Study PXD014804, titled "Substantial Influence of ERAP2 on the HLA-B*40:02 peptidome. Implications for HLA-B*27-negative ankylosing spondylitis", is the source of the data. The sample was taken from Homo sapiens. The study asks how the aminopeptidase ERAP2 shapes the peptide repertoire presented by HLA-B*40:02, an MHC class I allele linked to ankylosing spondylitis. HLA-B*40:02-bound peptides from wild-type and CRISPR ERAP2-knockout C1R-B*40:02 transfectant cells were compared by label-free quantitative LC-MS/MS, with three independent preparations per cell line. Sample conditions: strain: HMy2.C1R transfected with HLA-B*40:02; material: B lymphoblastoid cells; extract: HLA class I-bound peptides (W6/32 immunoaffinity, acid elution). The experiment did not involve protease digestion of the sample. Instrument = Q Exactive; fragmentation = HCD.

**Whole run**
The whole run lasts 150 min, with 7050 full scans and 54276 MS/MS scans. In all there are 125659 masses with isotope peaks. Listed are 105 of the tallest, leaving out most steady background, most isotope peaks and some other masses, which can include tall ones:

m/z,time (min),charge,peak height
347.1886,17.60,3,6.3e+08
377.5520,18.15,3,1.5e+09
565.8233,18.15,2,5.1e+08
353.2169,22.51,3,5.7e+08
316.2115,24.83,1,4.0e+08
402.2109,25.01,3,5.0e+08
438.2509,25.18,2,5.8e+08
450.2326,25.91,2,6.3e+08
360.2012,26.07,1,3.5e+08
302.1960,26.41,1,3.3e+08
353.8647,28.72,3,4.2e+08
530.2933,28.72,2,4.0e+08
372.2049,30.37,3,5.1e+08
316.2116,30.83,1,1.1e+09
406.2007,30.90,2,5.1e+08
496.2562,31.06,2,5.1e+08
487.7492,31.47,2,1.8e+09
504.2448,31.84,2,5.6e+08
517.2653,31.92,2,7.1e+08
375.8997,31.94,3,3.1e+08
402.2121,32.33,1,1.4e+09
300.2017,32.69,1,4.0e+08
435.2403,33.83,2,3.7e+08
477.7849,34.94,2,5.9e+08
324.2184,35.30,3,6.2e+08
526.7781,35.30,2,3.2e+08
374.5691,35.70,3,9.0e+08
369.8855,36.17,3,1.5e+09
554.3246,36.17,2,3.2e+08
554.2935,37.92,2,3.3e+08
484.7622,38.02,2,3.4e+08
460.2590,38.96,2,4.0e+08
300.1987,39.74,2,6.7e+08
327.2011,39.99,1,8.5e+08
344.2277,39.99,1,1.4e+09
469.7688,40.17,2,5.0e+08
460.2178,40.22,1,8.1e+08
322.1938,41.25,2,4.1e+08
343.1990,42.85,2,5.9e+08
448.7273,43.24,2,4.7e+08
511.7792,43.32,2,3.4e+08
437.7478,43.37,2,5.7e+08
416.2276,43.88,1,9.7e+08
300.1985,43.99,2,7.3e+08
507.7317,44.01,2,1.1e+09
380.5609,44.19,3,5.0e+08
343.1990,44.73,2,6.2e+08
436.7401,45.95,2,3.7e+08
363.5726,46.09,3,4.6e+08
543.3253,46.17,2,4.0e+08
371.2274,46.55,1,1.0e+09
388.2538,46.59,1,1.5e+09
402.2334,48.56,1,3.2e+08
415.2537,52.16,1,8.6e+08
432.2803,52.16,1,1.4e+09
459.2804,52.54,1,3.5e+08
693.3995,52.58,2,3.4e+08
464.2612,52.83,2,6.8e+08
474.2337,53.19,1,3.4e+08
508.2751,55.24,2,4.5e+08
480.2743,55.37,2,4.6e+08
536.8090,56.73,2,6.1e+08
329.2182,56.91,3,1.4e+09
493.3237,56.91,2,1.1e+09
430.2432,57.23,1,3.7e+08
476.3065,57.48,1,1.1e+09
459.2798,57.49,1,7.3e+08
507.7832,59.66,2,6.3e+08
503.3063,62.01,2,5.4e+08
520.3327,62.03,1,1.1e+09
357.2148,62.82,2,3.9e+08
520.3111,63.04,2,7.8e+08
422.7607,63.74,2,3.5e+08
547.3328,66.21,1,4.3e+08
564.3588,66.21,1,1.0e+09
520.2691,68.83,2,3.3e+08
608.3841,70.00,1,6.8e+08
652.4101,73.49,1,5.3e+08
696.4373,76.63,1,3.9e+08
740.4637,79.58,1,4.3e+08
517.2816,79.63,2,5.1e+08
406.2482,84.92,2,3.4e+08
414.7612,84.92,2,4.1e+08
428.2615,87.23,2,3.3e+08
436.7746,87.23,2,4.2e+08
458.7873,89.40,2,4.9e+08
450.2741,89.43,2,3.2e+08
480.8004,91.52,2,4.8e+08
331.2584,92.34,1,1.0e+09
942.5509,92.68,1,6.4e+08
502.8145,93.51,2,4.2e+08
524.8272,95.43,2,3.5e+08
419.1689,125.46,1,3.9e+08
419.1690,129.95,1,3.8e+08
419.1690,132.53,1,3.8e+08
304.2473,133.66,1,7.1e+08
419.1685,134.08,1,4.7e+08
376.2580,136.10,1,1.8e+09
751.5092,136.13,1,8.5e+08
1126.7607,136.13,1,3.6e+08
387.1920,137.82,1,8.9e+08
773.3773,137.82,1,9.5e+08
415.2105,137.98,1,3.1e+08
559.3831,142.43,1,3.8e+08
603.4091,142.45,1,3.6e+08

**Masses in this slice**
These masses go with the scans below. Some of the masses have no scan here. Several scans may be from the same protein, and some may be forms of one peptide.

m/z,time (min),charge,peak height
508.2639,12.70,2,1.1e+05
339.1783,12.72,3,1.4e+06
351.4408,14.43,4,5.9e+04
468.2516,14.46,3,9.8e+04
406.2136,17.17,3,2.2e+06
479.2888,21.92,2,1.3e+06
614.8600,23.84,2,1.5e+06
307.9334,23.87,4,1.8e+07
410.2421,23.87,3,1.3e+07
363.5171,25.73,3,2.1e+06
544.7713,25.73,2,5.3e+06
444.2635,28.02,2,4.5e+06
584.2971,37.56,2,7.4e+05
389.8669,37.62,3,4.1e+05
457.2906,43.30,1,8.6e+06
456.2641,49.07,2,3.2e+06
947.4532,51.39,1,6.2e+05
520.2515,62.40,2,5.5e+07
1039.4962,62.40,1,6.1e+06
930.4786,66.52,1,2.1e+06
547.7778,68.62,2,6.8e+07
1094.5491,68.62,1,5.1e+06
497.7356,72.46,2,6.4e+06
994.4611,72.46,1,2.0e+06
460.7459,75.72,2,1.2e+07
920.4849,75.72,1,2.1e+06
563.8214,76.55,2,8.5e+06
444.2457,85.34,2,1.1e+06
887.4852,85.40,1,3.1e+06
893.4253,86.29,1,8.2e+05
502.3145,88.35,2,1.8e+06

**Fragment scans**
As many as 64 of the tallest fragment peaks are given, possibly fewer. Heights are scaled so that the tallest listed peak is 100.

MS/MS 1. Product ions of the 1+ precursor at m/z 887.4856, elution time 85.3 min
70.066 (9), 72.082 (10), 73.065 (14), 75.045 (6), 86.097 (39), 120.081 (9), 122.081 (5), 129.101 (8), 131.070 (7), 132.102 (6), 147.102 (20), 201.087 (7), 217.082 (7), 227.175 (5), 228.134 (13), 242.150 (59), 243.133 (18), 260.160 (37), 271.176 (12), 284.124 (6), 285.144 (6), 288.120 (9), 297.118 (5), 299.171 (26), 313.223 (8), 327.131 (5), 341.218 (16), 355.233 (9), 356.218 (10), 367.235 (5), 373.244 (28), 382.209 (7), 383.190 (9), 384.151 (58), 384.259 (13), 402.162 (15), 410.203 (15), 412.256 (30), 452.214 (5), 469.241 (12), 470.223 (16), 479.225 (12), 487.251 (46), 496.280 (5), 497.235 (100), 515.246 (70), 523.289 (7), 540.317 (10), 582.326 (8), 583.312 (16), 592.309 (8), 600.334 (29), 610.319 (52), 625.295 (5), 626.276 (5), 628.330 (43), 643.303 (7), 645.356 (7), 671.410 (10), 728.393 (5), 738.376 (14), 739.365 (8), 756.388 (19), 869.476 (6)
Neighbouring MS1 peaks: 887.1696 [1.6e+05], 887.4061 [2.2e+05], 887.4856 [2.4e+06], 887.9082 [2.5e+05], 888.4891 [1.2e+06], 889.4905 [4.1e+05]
Putative peptide: SEAGGLLQL, near certain, 99%
Source protein: Zinc finger protein 526 (ZNF526, Q8TF50)
Peaks accounted for:
132.10	y1
260.16	y2
373.24	y3
671.41	y7
217.08	b2
288.12	b3
402.16	b5
515.25	b6
628.33	b7
756.39	b8
242.15	y2-18
355.23	y3-18
327.13	b4-18
384.15	b5-18
497.24	b6-18
610.32	b7-18
738.38	b8-18
739.37	b8-17
487.25	a6
600.33	a7
728.39	a8
869.48	prec-18
201.09	int(EA)
227.18	int(LL)
228.13	int(GGL)
299.17	int(AGGL)
341.22	int(GGLL)
412.26	int(GLLQ)
86.10	immonium L/I

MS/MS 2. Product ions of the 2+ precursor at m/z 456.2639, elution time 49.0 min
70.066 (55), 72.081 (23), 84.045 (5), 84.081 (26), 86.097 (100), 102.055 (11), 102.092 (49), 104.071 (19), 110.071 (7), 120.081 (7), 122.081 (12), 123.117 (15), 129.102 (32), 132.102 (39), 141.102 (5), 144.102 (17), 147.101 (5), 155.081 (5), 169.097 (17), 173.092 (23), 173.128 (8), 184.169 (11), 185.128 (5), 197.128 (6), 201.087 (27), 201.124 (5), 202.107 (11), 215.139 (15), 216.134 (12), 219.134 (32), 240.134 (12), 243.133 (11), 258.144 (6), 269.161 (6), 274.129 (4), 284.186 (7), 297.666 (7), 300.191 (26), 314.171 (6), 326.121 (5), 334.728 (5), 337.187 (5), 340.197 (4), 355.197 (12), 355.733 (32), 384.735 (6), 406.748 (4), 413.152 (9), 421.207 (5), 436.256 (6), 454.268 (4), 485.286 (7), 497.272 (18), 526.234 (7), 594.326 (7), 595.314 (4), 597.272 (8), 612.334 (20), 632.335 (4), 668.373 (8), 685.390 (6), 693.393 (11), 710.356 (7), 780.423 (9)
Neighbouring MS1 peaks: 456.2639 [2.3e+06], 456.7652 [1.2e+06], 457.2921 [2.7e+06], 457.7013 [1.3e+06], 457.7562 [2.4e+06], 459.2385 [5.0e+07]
Putative peptide: KEPAAPVSI, near certain, 99%
Source protein: LIM and SH3 domain protein 1 (LASP1, Q14847)
Peaks accounted for:
132.10	y1
219.13	y2
258.14	b2
355.20	b3
497.27	b5
594.33	b6
297.67	b6^2
693.39	b7
780.42	b8
201.12	y2-18
300.19	y3-18
240.13	b2-18
337.19	b3-18
141.10	int(PA-28)
169.10	int(PA)
197.13	int(PV)
436.26	int(PAAPV)
70.07	immonium P
72.08	immonium V
84.05	immonium E-18
84.08	immonium K-17
86.10	immonium L/I
102.06	immonium E

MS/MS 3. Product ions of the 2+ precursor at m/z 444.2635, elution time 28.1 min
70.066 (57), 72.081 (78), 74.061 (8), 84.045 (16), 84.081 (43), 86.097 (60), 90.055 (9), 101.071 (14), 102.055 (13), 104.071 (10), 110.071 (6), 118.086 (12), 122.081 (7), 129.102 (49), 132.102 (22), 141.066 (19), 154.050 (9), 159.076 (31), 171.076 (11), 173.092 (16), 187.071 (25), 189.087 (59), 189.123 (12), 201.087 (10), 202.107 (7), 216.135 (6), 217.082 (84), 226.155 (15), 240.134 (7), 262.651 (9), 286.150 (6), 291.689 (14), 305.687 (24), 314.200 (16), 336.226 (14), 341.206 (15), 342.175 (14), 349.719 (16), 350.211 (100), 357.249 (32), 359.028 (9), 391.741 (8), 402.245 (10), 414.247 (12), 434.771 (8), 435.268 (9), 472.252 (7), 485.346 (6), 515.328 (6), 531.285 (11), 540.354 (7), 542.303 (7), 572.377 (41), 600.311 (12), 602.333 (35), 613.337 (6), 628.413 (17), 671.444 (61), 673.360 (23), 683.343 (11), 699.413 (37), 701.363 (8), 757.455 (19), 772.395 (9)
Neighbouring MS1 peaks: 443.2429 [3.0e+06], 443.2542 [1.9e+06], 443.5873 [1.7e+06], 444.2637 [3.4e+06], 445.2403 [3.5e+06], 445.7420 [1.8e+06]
Putative peptide: SEVSKPKL, near certain, 99%
Source protein: Regulation of nuclear pre-mRNA domain-containing protein 2 (RPRD2, Q5VT52)
Peaks accounted for:
132.10	y1
357.25	y3
485.35	y4
572.38	y5
671.44	y6
336.23	y6^2
217.08	b2
391.74	y7-18^2
189.09	a2
70.07	immonium P
72.08	immonium V
84.05	immonium E-18
84.08	immonium K-17
86.10	immonium L/I
102.06	immonium E

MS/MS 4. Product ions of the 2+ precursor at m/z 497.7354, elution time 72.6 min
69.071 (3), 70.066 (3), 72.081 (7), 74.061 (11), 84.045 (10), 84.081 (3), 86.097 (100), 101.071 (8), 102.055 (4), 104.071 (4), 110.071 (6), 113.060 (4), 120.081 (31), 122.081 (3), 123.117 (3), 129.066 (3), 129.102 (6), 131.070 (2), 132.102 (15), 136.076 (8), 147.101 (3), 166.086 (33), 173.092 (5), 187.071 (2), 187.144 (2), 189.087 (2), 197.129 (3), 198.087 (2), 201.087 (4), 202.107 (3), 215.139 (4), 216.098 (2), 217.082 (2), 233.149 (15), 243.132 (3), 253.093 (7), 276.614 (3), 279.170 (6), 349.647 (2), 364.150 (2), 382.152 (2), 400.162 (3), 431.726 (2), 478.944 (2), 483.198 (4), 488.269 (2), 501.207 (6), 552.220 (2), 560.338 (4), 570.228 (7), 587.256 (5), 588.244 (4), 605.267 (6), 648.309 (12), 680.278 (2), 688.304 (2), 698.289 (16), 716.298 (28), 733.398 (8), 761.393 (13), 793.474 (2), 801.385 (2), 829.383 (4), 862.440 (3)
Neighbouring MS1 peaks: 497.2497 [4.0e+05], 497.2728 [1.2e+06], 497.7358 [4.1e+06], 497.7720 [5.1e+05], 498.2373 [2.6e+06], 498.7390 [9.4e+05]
Putative peptide: HDFTSQIF, near certain, 99%
Source protein: Transducin-like enhancer protein 3 (TLE3, Q04726) (or a close relative)
Peaks accounted for:
166.09	y1
279.17	y2
253.09	b2
400.16	b3
501.21	b4
588.24	b5
716.30	b6
829.38	b7
382.15	b3-18
483.20	b4-18
570.23	b5-18
698.29	b6-18
349.65	b6-18^2
688.30	a6
801.39	a7
189.09	int(TS)
198.09	int(SQ-18)
216.10	int(SQ)
364.15	int(DFT)
74.06	immonium T
84.05	immonium Q-17
86.10	immonium L/I
101.07	immonium Q
110.07	immonium H
120.08	immonium F

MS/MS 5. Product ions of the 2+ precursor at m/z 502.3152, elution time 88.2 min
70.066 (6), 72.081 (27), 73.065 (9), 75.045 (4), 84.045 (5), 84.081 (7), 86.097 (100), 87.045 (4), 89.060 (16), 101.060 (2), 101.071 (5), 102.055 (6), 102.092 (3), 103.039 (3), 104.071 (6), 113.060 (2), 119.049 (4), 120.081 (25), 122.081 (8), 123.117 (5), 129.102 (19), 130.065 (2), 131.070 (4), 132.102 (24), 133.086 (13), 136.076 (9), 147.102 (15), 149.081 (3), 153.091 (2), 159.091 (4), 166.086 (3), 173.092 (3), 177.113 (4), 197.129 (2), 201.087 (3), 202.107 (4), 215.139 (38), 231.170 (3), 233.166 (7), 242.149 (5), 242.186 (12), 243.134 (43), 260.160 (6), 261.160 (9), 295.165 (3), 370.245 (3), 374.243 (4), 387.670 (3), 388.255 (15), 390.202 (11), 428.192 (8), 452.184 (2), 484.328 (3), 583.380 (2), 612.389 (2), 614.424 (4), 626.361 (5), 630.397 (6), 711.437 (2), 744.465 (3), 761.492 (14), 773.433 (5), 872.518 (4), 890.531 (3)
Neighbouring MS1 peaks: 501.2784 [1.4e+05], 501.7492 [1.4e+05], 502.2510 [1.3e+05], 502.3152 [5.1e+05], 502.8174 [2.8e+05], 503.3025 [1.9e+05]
Putative peptide: IEFIIKQL, near certain, 99%
Source protein: LisH domain-containing protein ARMC9 (ARMC9, Q7Z3E5)
Peaks accounted for:
132.10	y1
260.16	y2
388.26	y3
614.42	y5
761.49	y6
890.53	y7
243.13	b2
390.20	b3
744.47	b6
872.52	b7
242.15	y2-18
370.25	y3-18
215.14	a2
233.17	int(FI-28)
242.19	int(IK)
261.16	int(FI)
374.24	int(FII)
84.05	immonium E-18
84.08	immonium K-17
86.10	immonium L/I
101.07	immonium Q
102.06	immonium E
120.08	immonium F

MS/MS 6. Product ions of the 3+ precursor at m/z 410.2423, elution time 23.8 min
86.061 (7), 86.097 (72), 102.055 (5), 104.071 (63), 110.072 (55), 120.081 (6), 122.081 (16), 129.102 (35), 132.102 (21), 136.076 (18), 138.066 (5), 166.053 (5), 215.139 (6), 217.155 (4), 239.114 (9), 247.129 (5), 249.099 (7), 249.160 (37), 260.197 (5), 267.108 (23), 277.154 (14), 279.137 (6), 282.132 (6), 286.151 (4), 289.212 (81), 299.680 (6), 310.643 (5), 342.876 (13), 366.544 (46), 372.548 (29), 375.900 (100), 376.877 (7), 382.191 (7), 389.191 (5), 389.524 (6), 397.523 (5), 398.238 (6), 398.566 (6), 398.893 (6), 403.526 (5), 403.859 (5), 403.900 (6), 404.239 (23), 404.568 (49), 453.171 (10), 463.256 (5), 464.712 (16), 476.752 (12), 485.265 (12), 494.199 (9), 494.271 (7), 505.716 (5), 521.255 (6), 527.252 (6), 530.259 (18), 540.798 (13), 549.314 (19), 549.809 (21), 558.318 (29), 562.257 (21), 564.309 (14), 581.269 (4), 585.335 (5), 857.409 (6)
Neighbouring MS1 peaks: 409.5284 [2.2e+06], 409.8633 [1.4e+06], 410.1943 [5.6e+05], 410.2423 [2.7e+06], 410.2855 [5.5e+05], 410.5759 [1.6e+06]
Putative peptide: RERRELEKL, very likely, 90%
Source protein: Centriole and centriolar satellite protein OFD1 (OFD1, O75665)
Peaks accounted for:
132.10	y1
260.20	y2
286.15	b2
299.68	b4^2
485.27	b7^2
549.31	b8^2
476.75	b7-17^2
540.80	b8-17^2
404.24	prec-18^3
404.57	prec-17^3
86.10	immonium L/I
102.06	immonium E

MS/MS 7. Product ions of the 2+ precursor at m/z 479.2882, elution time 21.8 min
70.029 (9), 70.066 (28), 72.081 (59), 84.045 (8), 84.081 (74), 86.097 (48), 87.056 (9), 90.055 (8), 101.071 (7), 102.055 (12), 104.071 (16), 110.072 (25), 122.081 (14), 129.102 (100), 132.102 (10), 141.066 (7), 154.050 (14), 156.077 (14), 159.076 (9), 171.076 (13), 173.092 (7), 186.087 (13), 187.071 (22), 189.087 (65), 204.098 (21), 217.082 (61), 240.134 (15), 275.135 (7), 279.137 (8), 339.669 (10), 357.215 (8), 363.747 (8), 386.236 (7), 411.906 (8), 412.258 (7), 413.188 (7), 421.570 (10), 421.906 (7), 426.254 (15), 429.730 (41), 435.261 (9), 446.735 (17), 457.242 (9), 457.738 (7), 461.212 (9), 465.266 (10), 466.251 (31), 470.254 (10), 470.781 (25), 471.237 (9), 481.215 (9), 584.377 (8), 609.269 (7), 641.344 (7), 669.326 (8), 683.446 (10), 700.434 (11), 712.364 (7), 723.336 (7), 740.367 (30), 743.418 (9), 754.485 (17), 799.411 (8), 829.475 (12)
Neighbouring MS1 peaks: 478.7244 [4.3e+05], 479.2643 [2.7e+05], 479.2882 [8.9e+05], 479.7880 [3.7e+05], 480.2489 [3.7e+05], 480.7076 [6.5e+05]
Putative peptide: KEVKVVANA, near certain, 99%
Source protein: Regulation of nuclear pre-mRNA domain-containing protein 2 (RPRD2, Q5VT52)
Peaks accounted for:
90.06	y1
204.10	y2
275.14	y3
700.43	y7
829.48	y8
357.22	b3
584.38	b5
683.45	b6
754.49	b7
186.09	y2-18
187.07	y2-17
240.13	b2-18
426.25	b8-17^2
470.78	prec-17^2
72.08	immonium V
84.05	immonium E-18
84.08	immonium K-17
87.06	immonium N
102.06	immonium E

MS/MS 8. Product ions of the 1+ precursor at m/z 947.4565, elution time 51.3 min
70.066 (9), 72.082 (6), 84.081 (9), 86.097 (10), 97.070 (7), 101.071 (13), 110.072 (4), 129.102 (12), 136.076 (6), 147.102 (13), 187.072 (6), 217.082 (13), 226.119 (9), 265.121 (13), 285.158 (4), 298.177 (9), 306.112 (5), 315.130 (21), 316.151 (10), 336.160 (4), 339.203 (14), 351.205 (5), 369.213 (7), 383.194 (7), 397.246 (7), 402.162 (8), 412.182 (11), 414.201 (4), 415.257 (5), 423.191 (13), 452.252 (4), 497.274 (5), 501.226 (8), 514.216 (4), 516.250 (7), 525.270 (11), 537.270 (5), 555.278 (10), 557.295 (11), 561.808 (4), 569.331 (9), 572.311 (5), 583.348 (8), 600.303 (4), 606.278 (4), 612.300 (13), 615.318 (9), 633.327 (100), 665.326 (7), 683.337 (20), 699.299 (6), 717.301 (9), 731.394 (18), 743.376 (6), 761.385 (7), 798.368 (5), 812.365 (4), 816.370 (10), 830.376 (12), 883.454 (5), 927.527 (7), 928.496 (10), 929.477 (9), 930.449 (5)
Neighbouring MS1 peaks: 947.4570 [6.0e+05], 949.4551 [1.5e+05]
Putative peptide: GEQPLSAM(+15.99)V, very likely, 90%
Source protein: Ubiquitin-like modifier-activating enzyme 1 (UBA1, P22314)
Peaks accounted for:
265.12	y2
336.16	y3
423.19	y4
633.33	y6
761.39	y7
187.07	b2
315.13	b3
412.18	b4
525.27	b5
612.30	b6
683.34	b7
830.38	b8
569.33	y6-64
615.32	y6-18
743.38	y7-18
665.33	b7-18
812.37	b8-18
497.27	a5
883.45	prec-64
226.12	int(QP)
298.18	int(PLS)
306.11	int(SAM(+15.99))
339.20	int(QPL)
369.21	int(PLSA)
516.25	int(PLSAM(+15.99))
70.07	immonium P
72.08	immonium V
86.10	immonium L/I
101.07	immonium Q

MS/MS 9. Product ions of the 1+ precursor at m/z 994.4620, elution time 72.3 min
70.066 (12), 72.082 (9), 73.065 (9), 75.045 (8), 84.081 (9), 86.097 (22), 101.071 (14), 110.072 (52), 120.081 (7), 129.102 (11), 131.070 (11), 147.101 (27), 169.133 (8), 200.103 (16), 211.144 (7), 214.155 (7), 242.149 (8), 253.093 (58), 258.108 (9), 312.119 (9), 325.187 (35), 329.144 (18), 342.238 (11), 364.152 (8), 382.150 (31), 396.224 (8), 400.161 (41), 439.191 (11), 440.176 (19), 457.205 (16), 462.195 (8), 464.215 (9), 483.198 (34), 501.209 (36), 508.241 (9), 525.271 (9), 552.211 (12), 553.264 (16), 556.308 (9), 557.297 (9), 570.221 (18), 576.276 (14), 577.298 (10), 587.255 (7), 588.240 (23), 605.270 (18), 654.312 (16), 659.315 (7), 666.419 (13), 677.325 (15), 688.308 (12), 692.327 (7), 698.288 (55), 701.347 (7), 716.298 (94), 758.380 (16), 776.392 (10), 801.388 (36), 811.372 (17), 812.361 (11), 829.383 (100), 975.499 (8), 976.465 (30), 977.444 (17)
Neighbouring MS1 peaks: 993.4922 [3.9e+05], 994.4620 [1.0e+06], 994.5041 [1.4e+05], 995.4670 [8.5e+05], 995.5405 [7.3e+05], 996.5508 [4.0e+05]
Same neutral mass as scan 4, in a different charge state and at about the same time. Recurring here: that scan's b2, b3, b4, b5, b6 and b7.
Putative peptide: HDFTSQIF, near certain, 98%
Source protein: Transducin-like enhancer protein 3 (TLE3, Q04726) (or a close relative)
Peaks accounted for:
253.09	b2
400.16	b3
501.21	b4
588.24	b5
716.30	b6
829.38	b7
577.30	y5-18
483.20	b4-18
698.29	b6-18
811.37	b7-18
812.36	b7-17
688.31	a6
801.39	a7
977.44	prec-17
214.16	int(QI-28)
242.15	int(QI)
364.15	int(DFT)
464.22	int(FTSQ)
86.10	immonium L/I
101.07	immonium Q
110.07	immonium H
120.08	immonium F

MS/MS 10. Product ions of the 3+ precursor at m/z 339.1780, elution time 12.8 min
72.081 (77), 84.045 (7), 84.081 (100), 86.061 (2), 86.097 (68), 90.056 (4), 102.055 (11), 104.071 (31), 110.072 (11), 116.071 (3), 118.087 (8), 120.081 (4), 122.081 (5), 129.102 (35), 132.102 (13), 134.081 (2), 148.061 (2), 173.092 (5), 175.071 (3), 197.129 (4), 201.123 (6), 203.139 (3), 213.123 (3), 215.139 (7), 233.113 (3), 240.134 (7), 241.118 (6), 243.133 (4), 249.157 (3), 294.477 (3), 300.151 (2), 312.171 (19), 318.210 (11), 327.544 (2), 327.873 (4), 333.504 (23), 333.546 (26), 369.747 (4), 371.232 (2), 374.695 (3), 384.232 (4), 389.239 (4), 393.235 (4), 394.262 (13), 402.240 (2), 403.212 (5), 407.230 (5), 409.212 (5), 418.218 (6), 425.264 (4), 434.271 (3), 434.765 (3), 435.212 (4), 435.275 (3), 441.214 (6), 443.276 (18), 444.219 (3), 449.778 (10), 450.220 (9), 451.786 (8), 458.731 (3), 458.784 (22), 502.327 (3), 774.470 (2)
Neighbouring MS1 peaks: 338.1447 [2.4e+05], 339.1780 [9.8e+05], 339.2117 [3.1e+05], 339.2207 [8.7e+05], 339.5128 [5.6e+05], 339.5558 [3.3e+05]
Putative peptide: KEIM(+15.99)KHDV, very likely, 90%
Source protein: Pseudouridylate synthase PUS7L (PUS7L, Q9H0K6)
Peaks accounted for:
118.09	y1
233.11	y2
444.22	y7^2
371.23	b3
435.21	y7-18^2
240.13	b2-18
241.12	b2-17
441.21	b7-17^2
333.50	prec-17^3
72.08	immonium V
84.05	immonium E-18
84.08	immonium K-17
86.10	immonium L/I
102.06	immonium E
110.07	immonium H

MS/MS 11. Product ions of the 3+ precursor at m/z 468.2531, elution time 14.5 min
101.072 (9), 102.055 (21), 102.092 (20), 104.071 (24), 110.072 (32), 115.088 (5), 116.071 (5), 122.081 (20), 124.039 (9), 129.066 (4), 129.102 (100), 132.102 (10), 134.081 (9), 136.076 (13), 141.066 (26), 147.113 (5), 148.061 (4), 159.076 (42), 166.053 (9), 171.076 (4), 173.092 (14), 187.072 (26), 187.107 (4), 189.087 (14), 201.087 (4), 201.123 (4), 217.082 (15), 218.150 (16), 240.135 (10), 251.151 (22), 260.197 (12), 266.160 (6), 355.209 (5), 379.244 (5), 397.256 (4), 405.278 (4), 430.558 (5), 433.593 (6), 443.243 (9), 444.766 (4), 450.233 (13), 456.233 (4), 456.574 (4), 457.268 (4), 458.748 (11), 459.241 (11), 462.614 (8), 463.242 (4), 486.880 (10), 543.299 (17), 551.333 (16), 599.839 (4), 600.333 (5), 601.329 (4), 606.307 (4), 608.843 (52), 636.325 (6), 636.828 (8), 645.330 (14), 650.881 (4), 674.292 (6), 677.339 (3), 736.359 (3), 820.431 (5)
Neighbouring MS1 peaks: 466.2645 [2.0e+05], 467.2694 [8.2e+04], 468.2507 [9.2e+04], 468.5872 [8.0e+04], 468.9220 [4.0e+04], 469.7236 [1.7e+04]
Putative peptide: GEDYERKKHKL, very likely, 95%
Source protein: Centrosome and spindle pole-associated protein 1 (CSPP1, Q1MSJ5)
Peaks accounted for:
132.10	y1
260.20	y2
397.26	y3
405.28	y6^2
551.33	y8^2
608.84	y9^2
187.07	b2
636.33	b10^2
379.24	y3-18
599.84	y9-18^2
600.33	y9-17^2
159.08	a2
102.06	immonium E
110.07	immonium H
136.08	immonium Y
636.83	b10^2 isotope

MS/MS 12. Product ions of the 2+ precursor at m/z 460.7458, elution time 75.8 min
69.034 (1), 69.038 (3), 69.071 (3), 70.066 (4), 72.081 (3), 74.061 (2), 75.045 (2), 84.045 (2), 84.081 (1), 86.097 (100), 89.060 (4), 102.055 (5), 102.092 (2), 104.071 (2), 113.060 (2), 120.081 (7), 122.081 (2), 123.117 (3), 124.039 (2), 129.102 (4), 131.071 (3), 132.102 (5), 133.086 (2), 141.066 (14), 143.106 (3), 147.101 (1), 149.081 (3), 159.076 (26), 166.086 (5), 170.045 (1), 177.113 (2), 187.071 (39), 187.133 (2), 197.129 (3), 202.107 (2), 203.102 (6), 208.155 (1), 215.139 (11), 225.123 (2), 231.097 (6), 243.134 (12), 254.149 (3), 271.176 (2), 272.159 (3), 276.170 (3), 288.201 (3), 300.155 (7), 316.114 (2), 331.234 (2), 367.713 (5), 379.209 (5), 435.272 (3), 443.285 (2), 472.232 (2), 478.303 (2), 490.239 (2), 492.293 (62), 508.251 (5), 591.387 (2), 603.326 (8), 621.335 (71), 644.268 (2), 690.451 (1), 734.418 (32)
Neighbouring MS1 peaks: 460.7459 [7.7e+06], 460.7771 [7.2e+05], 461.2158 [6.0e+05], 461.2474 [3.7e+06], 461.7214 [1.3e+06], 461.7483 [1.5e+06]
Putative peptide: GEIEGFRL, near certain, 99%
Source protein: Transforming growth factor beta-1 proprotein (TGFB1, P01137)
Peaks accounted for:
132.10	y1
288.20	y2
435.27	y3
492.29	y4
621.34	y5
734.42	y6
367.71	y6^2
187.07	b2
300.16	b3
271.18	y2-17
603.33	y5-18
159.08	a2
272.16	a3
215.14	int(EI-28)
225.12	int(EI-18)
243.13	int(EI)
490.24	int(EGFR)
84.05	immonium E-18
86.10	immonium L/I
102.06	immonium E
120.08	immonium F

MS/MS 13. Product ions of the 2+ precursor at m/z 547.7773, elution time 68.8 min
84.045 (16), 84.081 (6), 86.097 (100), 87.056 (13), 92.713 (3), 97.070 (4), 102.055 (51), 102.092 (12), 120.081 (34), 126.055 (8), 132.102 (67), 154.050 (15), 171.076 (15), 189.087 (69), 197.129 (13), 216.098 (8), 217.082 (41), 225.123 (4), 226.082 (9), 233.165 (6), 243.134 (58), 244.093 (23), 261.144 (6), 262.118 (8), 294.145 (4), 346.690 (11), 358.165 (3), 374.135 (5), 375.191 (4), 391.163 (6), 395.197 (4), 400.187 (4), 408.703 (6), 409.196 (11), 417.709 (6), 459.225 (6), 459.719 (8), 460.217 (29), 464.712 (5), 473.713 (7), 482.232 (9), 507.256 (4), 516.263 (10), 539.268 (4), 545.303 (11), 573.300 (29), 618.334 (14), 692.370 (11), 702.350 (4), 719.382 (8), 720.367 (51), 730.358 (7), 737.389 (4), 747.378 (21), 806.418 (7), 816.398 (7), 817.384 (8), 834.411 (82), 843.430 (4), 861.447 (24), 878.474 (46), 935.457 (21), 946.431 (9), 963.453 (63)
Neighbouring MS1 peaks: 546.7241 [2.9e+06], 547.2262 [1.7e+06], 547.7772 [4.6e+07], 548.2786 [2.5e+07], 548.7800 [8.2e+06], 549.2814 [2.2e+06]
Putative peptide: SESRIFNEL, near certain, 99%
Source protein: Centromere protein K (CENPK, Q9BS16)
Peaks accounted for:
132.10	y1
261.14	y2
375.19	y3
878.47	y7
217.08	b2
460.22	b4
573.30	b5
720.37	b6
834.41	b7
417.71	b7^2
963.45	b8
482.23	b8^2
243.13	y2-18
358.17	y3-17
861.45	y7-17
816.40	b7-18
817.38	b7-17
408.70	b7-18^2
409.20	b7-17^2
946.43	b8-17
473.71	b8-17^2
189.09	a2
545.30	a5
692.37	a6
806.42	a7
935.46	a8
539.27	prec-17^2
216.10	int(NE-28)
226.08	int(NE-18)
244.09	int(NE)
262.12	int(FN)
391.16	int(FNE)
84.05	immonium E-18
86.10	immonium L/I
87.06	immonium N
102.06	immonium E
120.08	immonium F

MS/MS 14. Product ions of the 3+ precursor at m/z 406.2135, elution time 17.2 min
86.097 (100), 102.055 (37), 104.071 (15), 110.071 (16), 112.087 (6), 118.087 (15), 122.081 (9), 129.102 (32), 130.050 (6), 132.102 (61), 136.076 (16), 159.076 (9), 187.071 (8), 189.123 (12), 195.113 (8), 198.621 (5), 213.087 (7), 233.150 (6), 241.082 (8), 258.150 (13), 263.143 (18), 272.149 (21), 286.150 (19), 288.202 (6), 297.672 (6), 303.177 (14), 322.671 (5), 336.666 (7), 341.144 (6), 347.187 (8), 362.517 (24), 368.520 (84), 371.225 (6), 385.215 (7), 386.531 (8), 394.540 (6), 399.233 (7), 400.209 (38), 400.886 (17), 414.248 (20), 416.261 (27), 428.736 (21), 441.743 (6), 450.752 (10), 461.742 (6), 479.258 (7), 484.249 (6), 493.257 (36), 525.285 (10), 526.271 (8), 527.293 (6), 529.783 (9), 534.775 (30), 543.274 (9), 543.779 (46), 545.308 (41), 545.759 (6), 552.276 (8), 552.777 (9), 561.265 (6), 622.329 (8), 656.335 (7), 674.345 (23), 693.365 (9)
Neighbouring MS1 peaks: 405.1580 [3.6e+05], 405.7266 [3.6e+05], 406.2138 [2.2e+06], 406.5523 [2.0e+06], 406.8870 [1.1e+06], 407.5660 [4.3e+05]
Putative peptide: REKEEEQRL, near certain, 99%
Source protein: Centrosome and spindle pole-associated protein 1 (CSPP1, Q1MSJ5)
Peaks accounted for:
132.10	y1
288.20	y2
416.26	y3
545.31	y4
674.35	y5
286.15	b2
414.25	b3
272.15	b4^2
336.67	b5^2
543.27	b8^2
399.23	y3-17
527.29	y4-18
656.34	y5-18
198.62	b3-18^2
525.29	b4-18
526.27	b4-17
263.14	b4-18^2
400.21	prec-18^3
86.10	immonium L/I
102.06	immonium E
112.09	immonium R-17

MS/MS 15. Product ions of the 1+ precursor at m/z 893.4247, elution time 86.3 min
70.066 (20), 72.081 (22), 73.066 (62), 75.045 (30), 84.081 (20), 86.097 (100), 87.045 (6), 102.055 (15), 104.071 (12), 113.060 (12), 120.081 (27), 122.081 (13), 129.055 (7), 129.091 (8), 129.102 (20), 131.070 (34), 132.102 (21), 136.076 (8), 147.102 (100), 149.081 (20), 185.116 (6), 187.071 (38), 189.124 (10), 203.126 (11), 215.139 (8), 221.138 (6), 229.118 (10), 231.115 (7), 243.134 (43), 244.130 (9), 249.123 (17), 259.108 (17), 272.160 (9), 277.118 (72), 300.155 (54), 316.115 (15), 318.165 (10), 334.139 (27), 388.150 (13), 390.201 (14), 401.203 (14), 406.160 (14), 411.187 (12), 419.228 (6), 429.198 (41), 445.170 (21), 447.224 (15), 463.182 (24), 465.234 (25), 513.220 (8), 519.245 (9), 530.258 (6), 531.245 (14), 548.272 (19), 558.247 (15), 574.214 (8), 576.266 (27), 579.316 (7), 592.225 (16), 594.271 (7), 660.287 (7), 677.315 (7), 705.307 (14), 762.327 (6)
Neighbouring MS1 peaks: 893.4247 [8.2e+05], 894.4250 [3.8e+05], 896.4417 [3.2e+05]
Putative peptide: GEIEFEGL, near certain, 98%
Source protein: Gamma-adducin (ADD3, Q9UEY8)
Peaks accounted for:
132.10	y1
189.12	y2
318.17	y3
465.23	y4
594.27	y5
187.07	b2
300.16	b3
429.20	b4
576.27	b5
705.31	b6
762.33	b7
447.22	y4-18
411.19	b4-18
272.16	a3
401.20	a4
548.27	a5
677.32	a6
334.14	int(FEG)
388.15	int(EFE-18)
390.20	int(IEF)
406.16	int(EFE)
463.18	int(EFEG)
519.25	int(EIEF)
86.10	immonium L/I
102.06	immonium E
120.08	immonium F

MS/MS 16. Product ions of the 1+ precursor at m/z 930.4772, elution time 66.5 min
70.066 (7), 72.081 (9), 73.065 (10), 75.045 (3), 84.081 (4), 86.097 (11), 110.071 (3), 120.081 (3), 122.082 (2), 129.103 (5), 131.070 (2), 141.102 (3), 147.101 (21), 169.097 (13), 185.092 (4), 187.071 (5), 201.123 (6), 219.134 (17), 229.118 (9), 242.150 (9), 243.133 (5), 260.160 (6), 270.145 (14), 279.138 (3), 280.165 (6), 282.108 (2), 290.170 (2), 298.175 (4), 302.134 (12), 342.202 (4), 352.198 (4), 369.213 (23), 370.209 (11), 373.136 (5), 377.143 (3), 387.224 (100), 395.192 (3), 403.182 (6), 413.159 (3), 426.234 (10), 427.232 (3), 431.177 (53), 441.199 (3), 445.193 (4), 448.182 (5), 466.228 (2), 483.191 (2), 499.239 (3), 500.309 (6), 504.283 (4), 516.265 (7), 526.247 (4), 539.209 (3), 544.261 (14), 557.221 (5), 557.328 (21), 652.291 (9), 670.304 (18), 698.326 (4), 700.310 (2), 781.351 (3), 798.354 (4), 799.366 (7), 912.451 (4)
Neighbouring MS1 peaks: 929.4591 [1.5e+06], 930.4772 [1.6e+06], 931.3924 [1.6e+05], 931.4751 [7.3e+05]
Putative peptide: SDVEIPATV, very likely, 95%
Source protein: Gamma-adducin (ADD3, Q9UEY8)
Peaks accounted for:
219.13	y2
290.17	y3
387.22	y4
500.31	y5
302.13	b3
431.18	b4
544.26	b5
201.12	y2-18
369.21	y4-18
526.25	b5-18
403.18	a4
516.27	a5
141.10	int(PA-28)
169.10	int(PA)
229.12	int(VE)
243.13	int(EI)
270.15	int(PAT)
342.20	int(VEI)
70.07	immonium P
72.08	immonium V
86.10	immonium L/I
Probable second peptide in the scan: GEADPSIQL, charge 1, m/z 929.46; its peaks: b2 187.07, y2 260.16, b4 373.14, b6 557.22, y5 557.33, b7 670.30

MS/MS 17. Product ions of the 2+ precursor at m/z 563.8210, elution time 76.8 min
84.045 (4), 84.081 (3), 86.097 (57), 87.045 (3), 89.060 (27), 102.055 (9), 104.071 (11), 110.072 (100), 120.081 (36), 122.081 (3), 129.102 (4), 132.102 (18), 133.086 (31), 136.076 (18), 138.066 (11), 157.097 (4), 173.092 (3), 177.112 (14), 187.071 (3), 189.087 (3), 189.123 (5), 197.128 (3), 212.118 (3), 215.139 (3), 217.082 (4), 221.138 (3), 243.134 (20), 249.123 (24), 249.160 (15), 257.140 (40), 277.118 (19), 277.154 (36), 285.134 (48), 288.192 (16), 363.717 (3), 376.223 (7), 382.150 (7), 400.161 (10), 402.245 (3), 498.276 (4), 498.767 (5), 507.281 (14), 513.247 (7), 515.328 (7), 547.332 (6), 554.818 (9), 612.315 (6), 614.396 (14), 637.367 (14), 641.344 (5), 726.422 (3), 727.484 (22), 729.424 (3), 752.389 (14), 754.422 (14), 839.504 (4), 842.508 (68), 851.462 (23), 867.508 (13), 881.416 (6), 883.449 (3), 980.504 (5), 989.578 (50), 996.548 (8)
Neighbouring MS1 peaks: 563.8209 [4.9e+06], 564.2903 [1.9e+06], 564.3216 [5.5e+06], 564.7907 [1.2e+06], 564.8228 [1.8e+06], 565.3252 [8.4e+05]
Putative peptide: HFDIVIRNL, near certain, 99%
Source protein: Pseudouridylate synthase PUS7L (PUS7L, Q9H0K6)
Peaks accounted for:
132.10	y1
402.25	y3
515.33	y4
614.40	y5
727.48	y6
842.51	y7
989.58	y8
285.13	b2
400.16	b3
513.25	b4
612.32	b5
498.28	b8^2
382.15	b3-18
257.14	a2
554.82	prec-18^2
86.10	immonium L/I
110.07	immonium H
120.08	immonium F

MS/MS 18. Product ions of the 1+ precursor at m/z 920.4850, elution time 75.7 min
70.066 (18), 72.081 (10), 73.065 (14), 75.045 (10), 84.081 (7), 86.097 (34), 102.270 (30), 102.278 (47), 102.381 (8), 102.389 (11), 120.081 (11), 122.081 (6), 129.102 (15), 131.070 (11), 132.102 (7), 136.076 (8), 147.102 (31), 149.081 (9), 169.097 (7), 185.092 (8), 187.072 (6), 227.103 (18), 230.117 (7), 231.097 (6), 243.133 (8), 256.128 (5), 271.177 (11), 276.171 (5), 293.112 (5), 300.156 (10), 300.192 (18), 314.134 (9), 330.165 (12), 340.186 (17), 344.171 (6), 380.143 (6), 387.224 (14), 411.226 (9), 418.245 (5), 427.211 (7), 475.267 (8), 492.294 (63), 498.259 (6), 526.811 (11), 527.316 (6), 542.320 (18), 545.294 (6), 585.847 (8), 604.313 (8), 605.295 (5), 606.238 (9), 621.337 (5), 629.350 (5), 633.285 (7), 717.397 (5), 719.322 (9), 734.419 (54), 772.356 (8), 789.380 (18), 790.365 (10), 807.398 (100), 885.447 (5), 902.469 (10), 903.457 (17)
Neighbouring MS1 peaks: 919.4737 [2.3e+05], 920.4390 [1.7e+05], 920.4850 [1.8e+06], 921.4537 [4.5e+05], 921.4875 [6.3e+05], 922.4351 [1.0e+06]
The same neutral mass as scan 12, at another charge and at about the same time. Recurring here: that scan's b2, b3, y1, y4, y5 and y6.
Putative peptide: GEIEGFRL, near certain, 99%
Source protein: Transforming growth factor beta-1 proprotein (TGFB1, P01137)
Peaks accounted for:
132.10	y1
492.29	y4
621.34	y5
734.42	y6
187.07	b2
300.16	b3
633.29	b6
475.27	y4-17
604.31	y5-17
717.40	y6-17
772.36	b7-17
605.30	a6
902.47	prec-18
903.46	prec-17
86.10	immonium L/I
120.08	immonium F

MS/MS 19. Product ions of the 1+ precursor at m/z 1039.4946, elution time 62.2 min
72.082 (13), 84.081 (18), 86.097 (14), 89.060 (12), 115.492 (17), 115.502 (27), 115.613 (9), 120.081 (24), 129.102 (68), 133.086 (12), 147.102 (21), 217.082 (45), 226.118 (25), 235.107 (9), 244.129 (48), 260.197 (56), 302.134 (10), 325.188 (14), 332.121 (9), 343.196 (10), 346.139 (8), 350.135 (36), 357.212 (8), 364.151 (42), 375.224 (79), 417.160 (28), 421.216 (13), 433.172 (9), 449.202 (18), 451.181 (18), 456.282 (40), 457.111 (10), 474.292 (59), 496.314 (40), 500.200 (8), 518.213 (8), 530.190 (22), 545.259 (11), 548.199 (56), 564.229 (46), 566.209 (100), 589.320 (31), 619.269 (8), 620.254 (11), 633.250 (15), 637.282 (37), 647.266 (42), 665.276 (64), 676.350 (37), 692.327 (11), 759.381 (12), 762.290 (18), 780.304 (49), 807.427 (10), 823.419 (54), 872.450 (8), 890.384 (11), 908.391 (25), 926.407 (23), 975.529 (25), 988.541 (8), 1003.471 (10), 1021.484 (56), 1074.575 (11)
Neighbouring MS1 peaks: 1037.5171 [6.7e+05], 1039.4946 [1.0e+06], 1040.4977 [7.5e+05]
Putative peptide: SEFSDVDKL, near certain, 99%
Source protein: Centriole and centriolar satellite protein OFD1 (OFD1, O75665)
Peaks accounted for:
260.20	y2
375.22	y3
474.29	y4
589.32	y5
676.35	y6
823.42	y7
217.08	b2
364.15	b3
451.18	b4
566.21	b5
665.28	b6
780.30	b7
908.39	b8
357.21	y3-18
456.28	y4-18
433.17	b4-18
548.20	b5-18
647.27	b6-18
762.29	b7-18
890.38	b8-18
637.28	a6
1021.48	prec-18
235.11	int(FS)
244.13	int(DK)
302.13	int(SDV)
332.12	int(FSD-18)
343.20	int(VDK)
350.14	int(FSD)
417.16	int(SDVD)
449.20	int(FSDV)
72.08	immonium V
84.08	immonium K-17
86.10	immonium L/I
120.08	immonium F

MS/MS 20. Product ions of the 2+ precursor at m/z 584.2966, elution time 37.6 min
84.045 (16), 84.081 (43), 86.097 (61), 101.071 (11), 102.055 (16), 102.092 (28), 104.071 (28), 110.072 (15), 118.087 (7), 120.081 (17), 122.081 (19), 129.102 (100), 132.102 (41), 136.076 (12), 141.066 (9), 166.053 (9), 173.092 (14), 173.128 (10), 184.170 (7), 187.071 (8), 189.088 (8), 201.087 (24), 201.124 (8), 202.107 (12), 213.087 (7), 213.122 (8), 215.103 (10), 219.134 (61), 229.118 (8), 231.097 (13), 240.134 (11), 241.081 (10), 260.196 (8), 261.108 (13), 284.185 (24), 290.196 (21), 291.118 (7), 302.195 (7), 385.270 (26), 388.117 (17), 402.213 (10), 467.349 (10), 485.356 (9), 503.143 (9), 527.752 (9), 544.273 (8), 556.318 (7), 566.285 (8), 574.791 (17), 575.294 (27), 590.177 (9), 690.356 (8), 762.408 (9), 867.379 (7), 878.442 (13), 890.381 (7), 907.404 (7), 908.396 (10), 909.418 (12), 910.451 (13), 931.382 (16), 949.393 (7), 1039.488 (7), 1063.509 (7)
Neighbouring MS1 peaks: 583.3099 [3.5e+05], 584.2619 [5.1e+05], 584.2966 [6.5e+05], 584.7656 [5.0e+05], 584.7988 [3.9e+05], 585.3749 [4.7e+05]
Putative peptide: KEFEEASSKL, very likely, 90%
Source protein: Regulation of nuclear pre-mRNA domain-containing protein 2 (RPRD2, Q5VT52)
Peaks accounted for:
132.10	y1
260.20	y2
910.45	y8
1039.49	y9
908.40	b8
240.13	b2-18
890.38	b8-18
575.29	prec-18^2
84.05	immonium E-18
84.08	immonium K-17
86.10	immonium L/I
102.06	immonium E
120.08	immonium F

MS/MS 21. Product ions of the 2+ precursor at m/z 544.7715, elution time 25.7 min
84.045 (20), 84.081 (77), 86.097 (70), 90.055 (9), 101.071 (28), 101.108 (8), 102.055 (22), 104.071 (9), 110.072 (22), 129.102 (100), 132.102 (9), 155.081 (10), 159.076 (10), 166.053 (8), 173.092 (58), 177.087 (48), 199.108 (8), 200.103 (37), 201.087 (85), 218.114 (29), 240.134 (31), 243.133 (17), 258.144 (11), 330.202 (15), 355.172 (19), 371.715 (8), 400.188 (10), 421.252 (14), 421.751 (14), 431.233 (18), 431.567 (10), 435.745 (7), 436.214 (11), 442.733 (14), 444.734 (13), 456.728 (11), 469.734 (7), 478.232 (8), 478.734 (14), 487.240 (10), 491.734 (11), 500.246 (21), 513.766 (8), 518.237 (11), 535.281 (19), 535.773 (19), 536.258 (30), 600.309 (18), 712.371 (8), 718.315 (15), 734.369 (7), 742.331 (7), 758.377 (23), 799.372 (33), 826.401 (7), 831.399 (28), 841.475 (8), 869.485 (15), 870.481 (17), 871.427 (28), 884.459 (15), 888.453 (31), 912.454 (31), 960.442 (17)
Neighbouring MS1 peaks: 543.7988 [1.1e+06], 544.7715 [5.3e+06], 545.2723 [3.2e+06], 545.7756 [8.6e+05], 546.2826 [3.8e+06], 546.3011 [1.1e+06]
Putative peptide: KELAEYHQA, near certain, 99%
Source protein: Centriole and centriolar satellite protein OFD1 (OFD1, O75665)
Peaks accounted for:
90.06	y1
218.11	y2
355.17	y3
518.24	y4
718.32	y6
831.40	y7
960.44	y8
258.14	b2
734.37	b6
871.43	b7
436.21	b7^2
500.25	b8^2
200.10	y2-18
201.09	y2-17
240.13	b2-18
491.73	b8-17^2
101.11	a1
535.77	prec-18^2
536.26	prec-17^2
84.05	immonium E-18
84.08	immonium K-17
86.10	immonium L/I
101.07	immonium Q
102.06	immonium E
110.07	immonium H

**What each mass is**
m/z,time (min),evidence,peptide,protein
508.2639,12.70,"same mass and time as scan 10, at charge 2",KEIM(+15.99)KHDV,PUS7L
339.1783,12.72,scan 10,KEIM(+15.99)KHDV,PUS7L
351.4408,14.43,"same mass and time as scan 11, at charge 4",GEDYERKKHKL,CSPP1
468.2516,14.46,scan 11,GEDYERKKHKL,CSPP1
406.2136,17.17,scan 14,REKEEEQRL,CSPP1
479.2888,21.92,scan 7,KEVKVVANA,RPRD2
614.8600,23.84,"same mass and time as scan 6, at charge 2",RERRELEKL,OFD1
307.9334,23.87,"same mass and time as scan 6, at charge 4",RERRELEKL,OFD1
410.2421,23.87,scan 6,RERRELEKL,OFD1
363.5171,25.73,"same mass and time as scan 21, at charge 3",KELAEYHQA,OFD1
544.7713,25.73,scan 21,KELAEYHQA,OFD1
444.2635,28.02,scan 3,SEVSKPKL,RPRD2
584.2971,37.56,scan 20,KEFEEASSKL,RPRD2
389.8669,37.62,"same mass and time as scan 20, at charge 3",KEFEEASSKL,RPRD2
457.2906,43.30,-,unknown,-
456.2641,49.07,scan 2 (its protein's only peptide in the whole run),KEPAAPVSI,LASP1 (rests on one peptide)
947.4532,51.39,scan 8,GEQPLSAM(+15.99)V,UBA1
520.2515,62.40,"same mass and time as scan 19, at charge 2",SEFSDVDKL,OFD1
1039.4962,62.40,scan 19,SEFSDVDKL,OFD1
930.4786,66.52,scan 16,SDVEIPATV,ADD3
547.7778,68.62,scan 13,SESRIFNEL,CENPK
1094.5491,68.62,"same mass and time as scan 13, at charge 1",SESRIFNEL,CENPK
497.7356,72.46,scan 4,HDFTSQIF,TLE3 (or a close relative)
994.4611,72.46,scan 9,HDFTSQIF,TLE3 (or a close relative)
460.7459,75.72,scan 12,GEIEGFRL,TGFB1
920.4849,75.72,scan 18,GEIEGFRL,TGFB1
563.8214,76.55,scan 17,HFDIVIRNL,PUS7L
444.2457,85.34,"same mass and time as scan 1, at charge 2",SEAGGLLQL,ZNF526
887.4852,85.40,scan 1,SEAGGLLQL,ZNF526
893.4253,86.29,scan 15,GEIEFEGL,ADD3
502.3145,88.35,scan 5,IEFIIKQL,ARMC9

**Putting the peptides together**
- Scans 3, 7 and 20: 3 peptides of Regulation of nuclear pre-mRNA domain-containing protein 2 (RPRD2, Q5VT52). These scans cover residues 241-250, 283-291 and 652-659 of its 1461 residues.
- Scans 6, 19 and 21: 3 peptides of Centriole and centriolar satellite protein OFD1 (OFD1, O75665). These scans cover residues 145-153, 808-816 and 907-915 of its 1012 residues.
- Scans 10 and 17: 2 peptides of Pseudouridylate synthase PUS7L (PUS7L, Q9H0K6). These scans cover residues 391-399 and 694-701 of its 701 residues.
- Scans 11 and 14: 2 peptides of Centrosome and spindle pole-associated protein 1 (CSPP1, Q1MSJ5). These scans cover residues 113-123 and 822-830 of its 1256 residues.
- Scans 15 and 16: 2 peptides of Gamma-adducin (ADD3, Q9UEY8). These scans cover residues 367-374 and 402-410 of its 706 residues.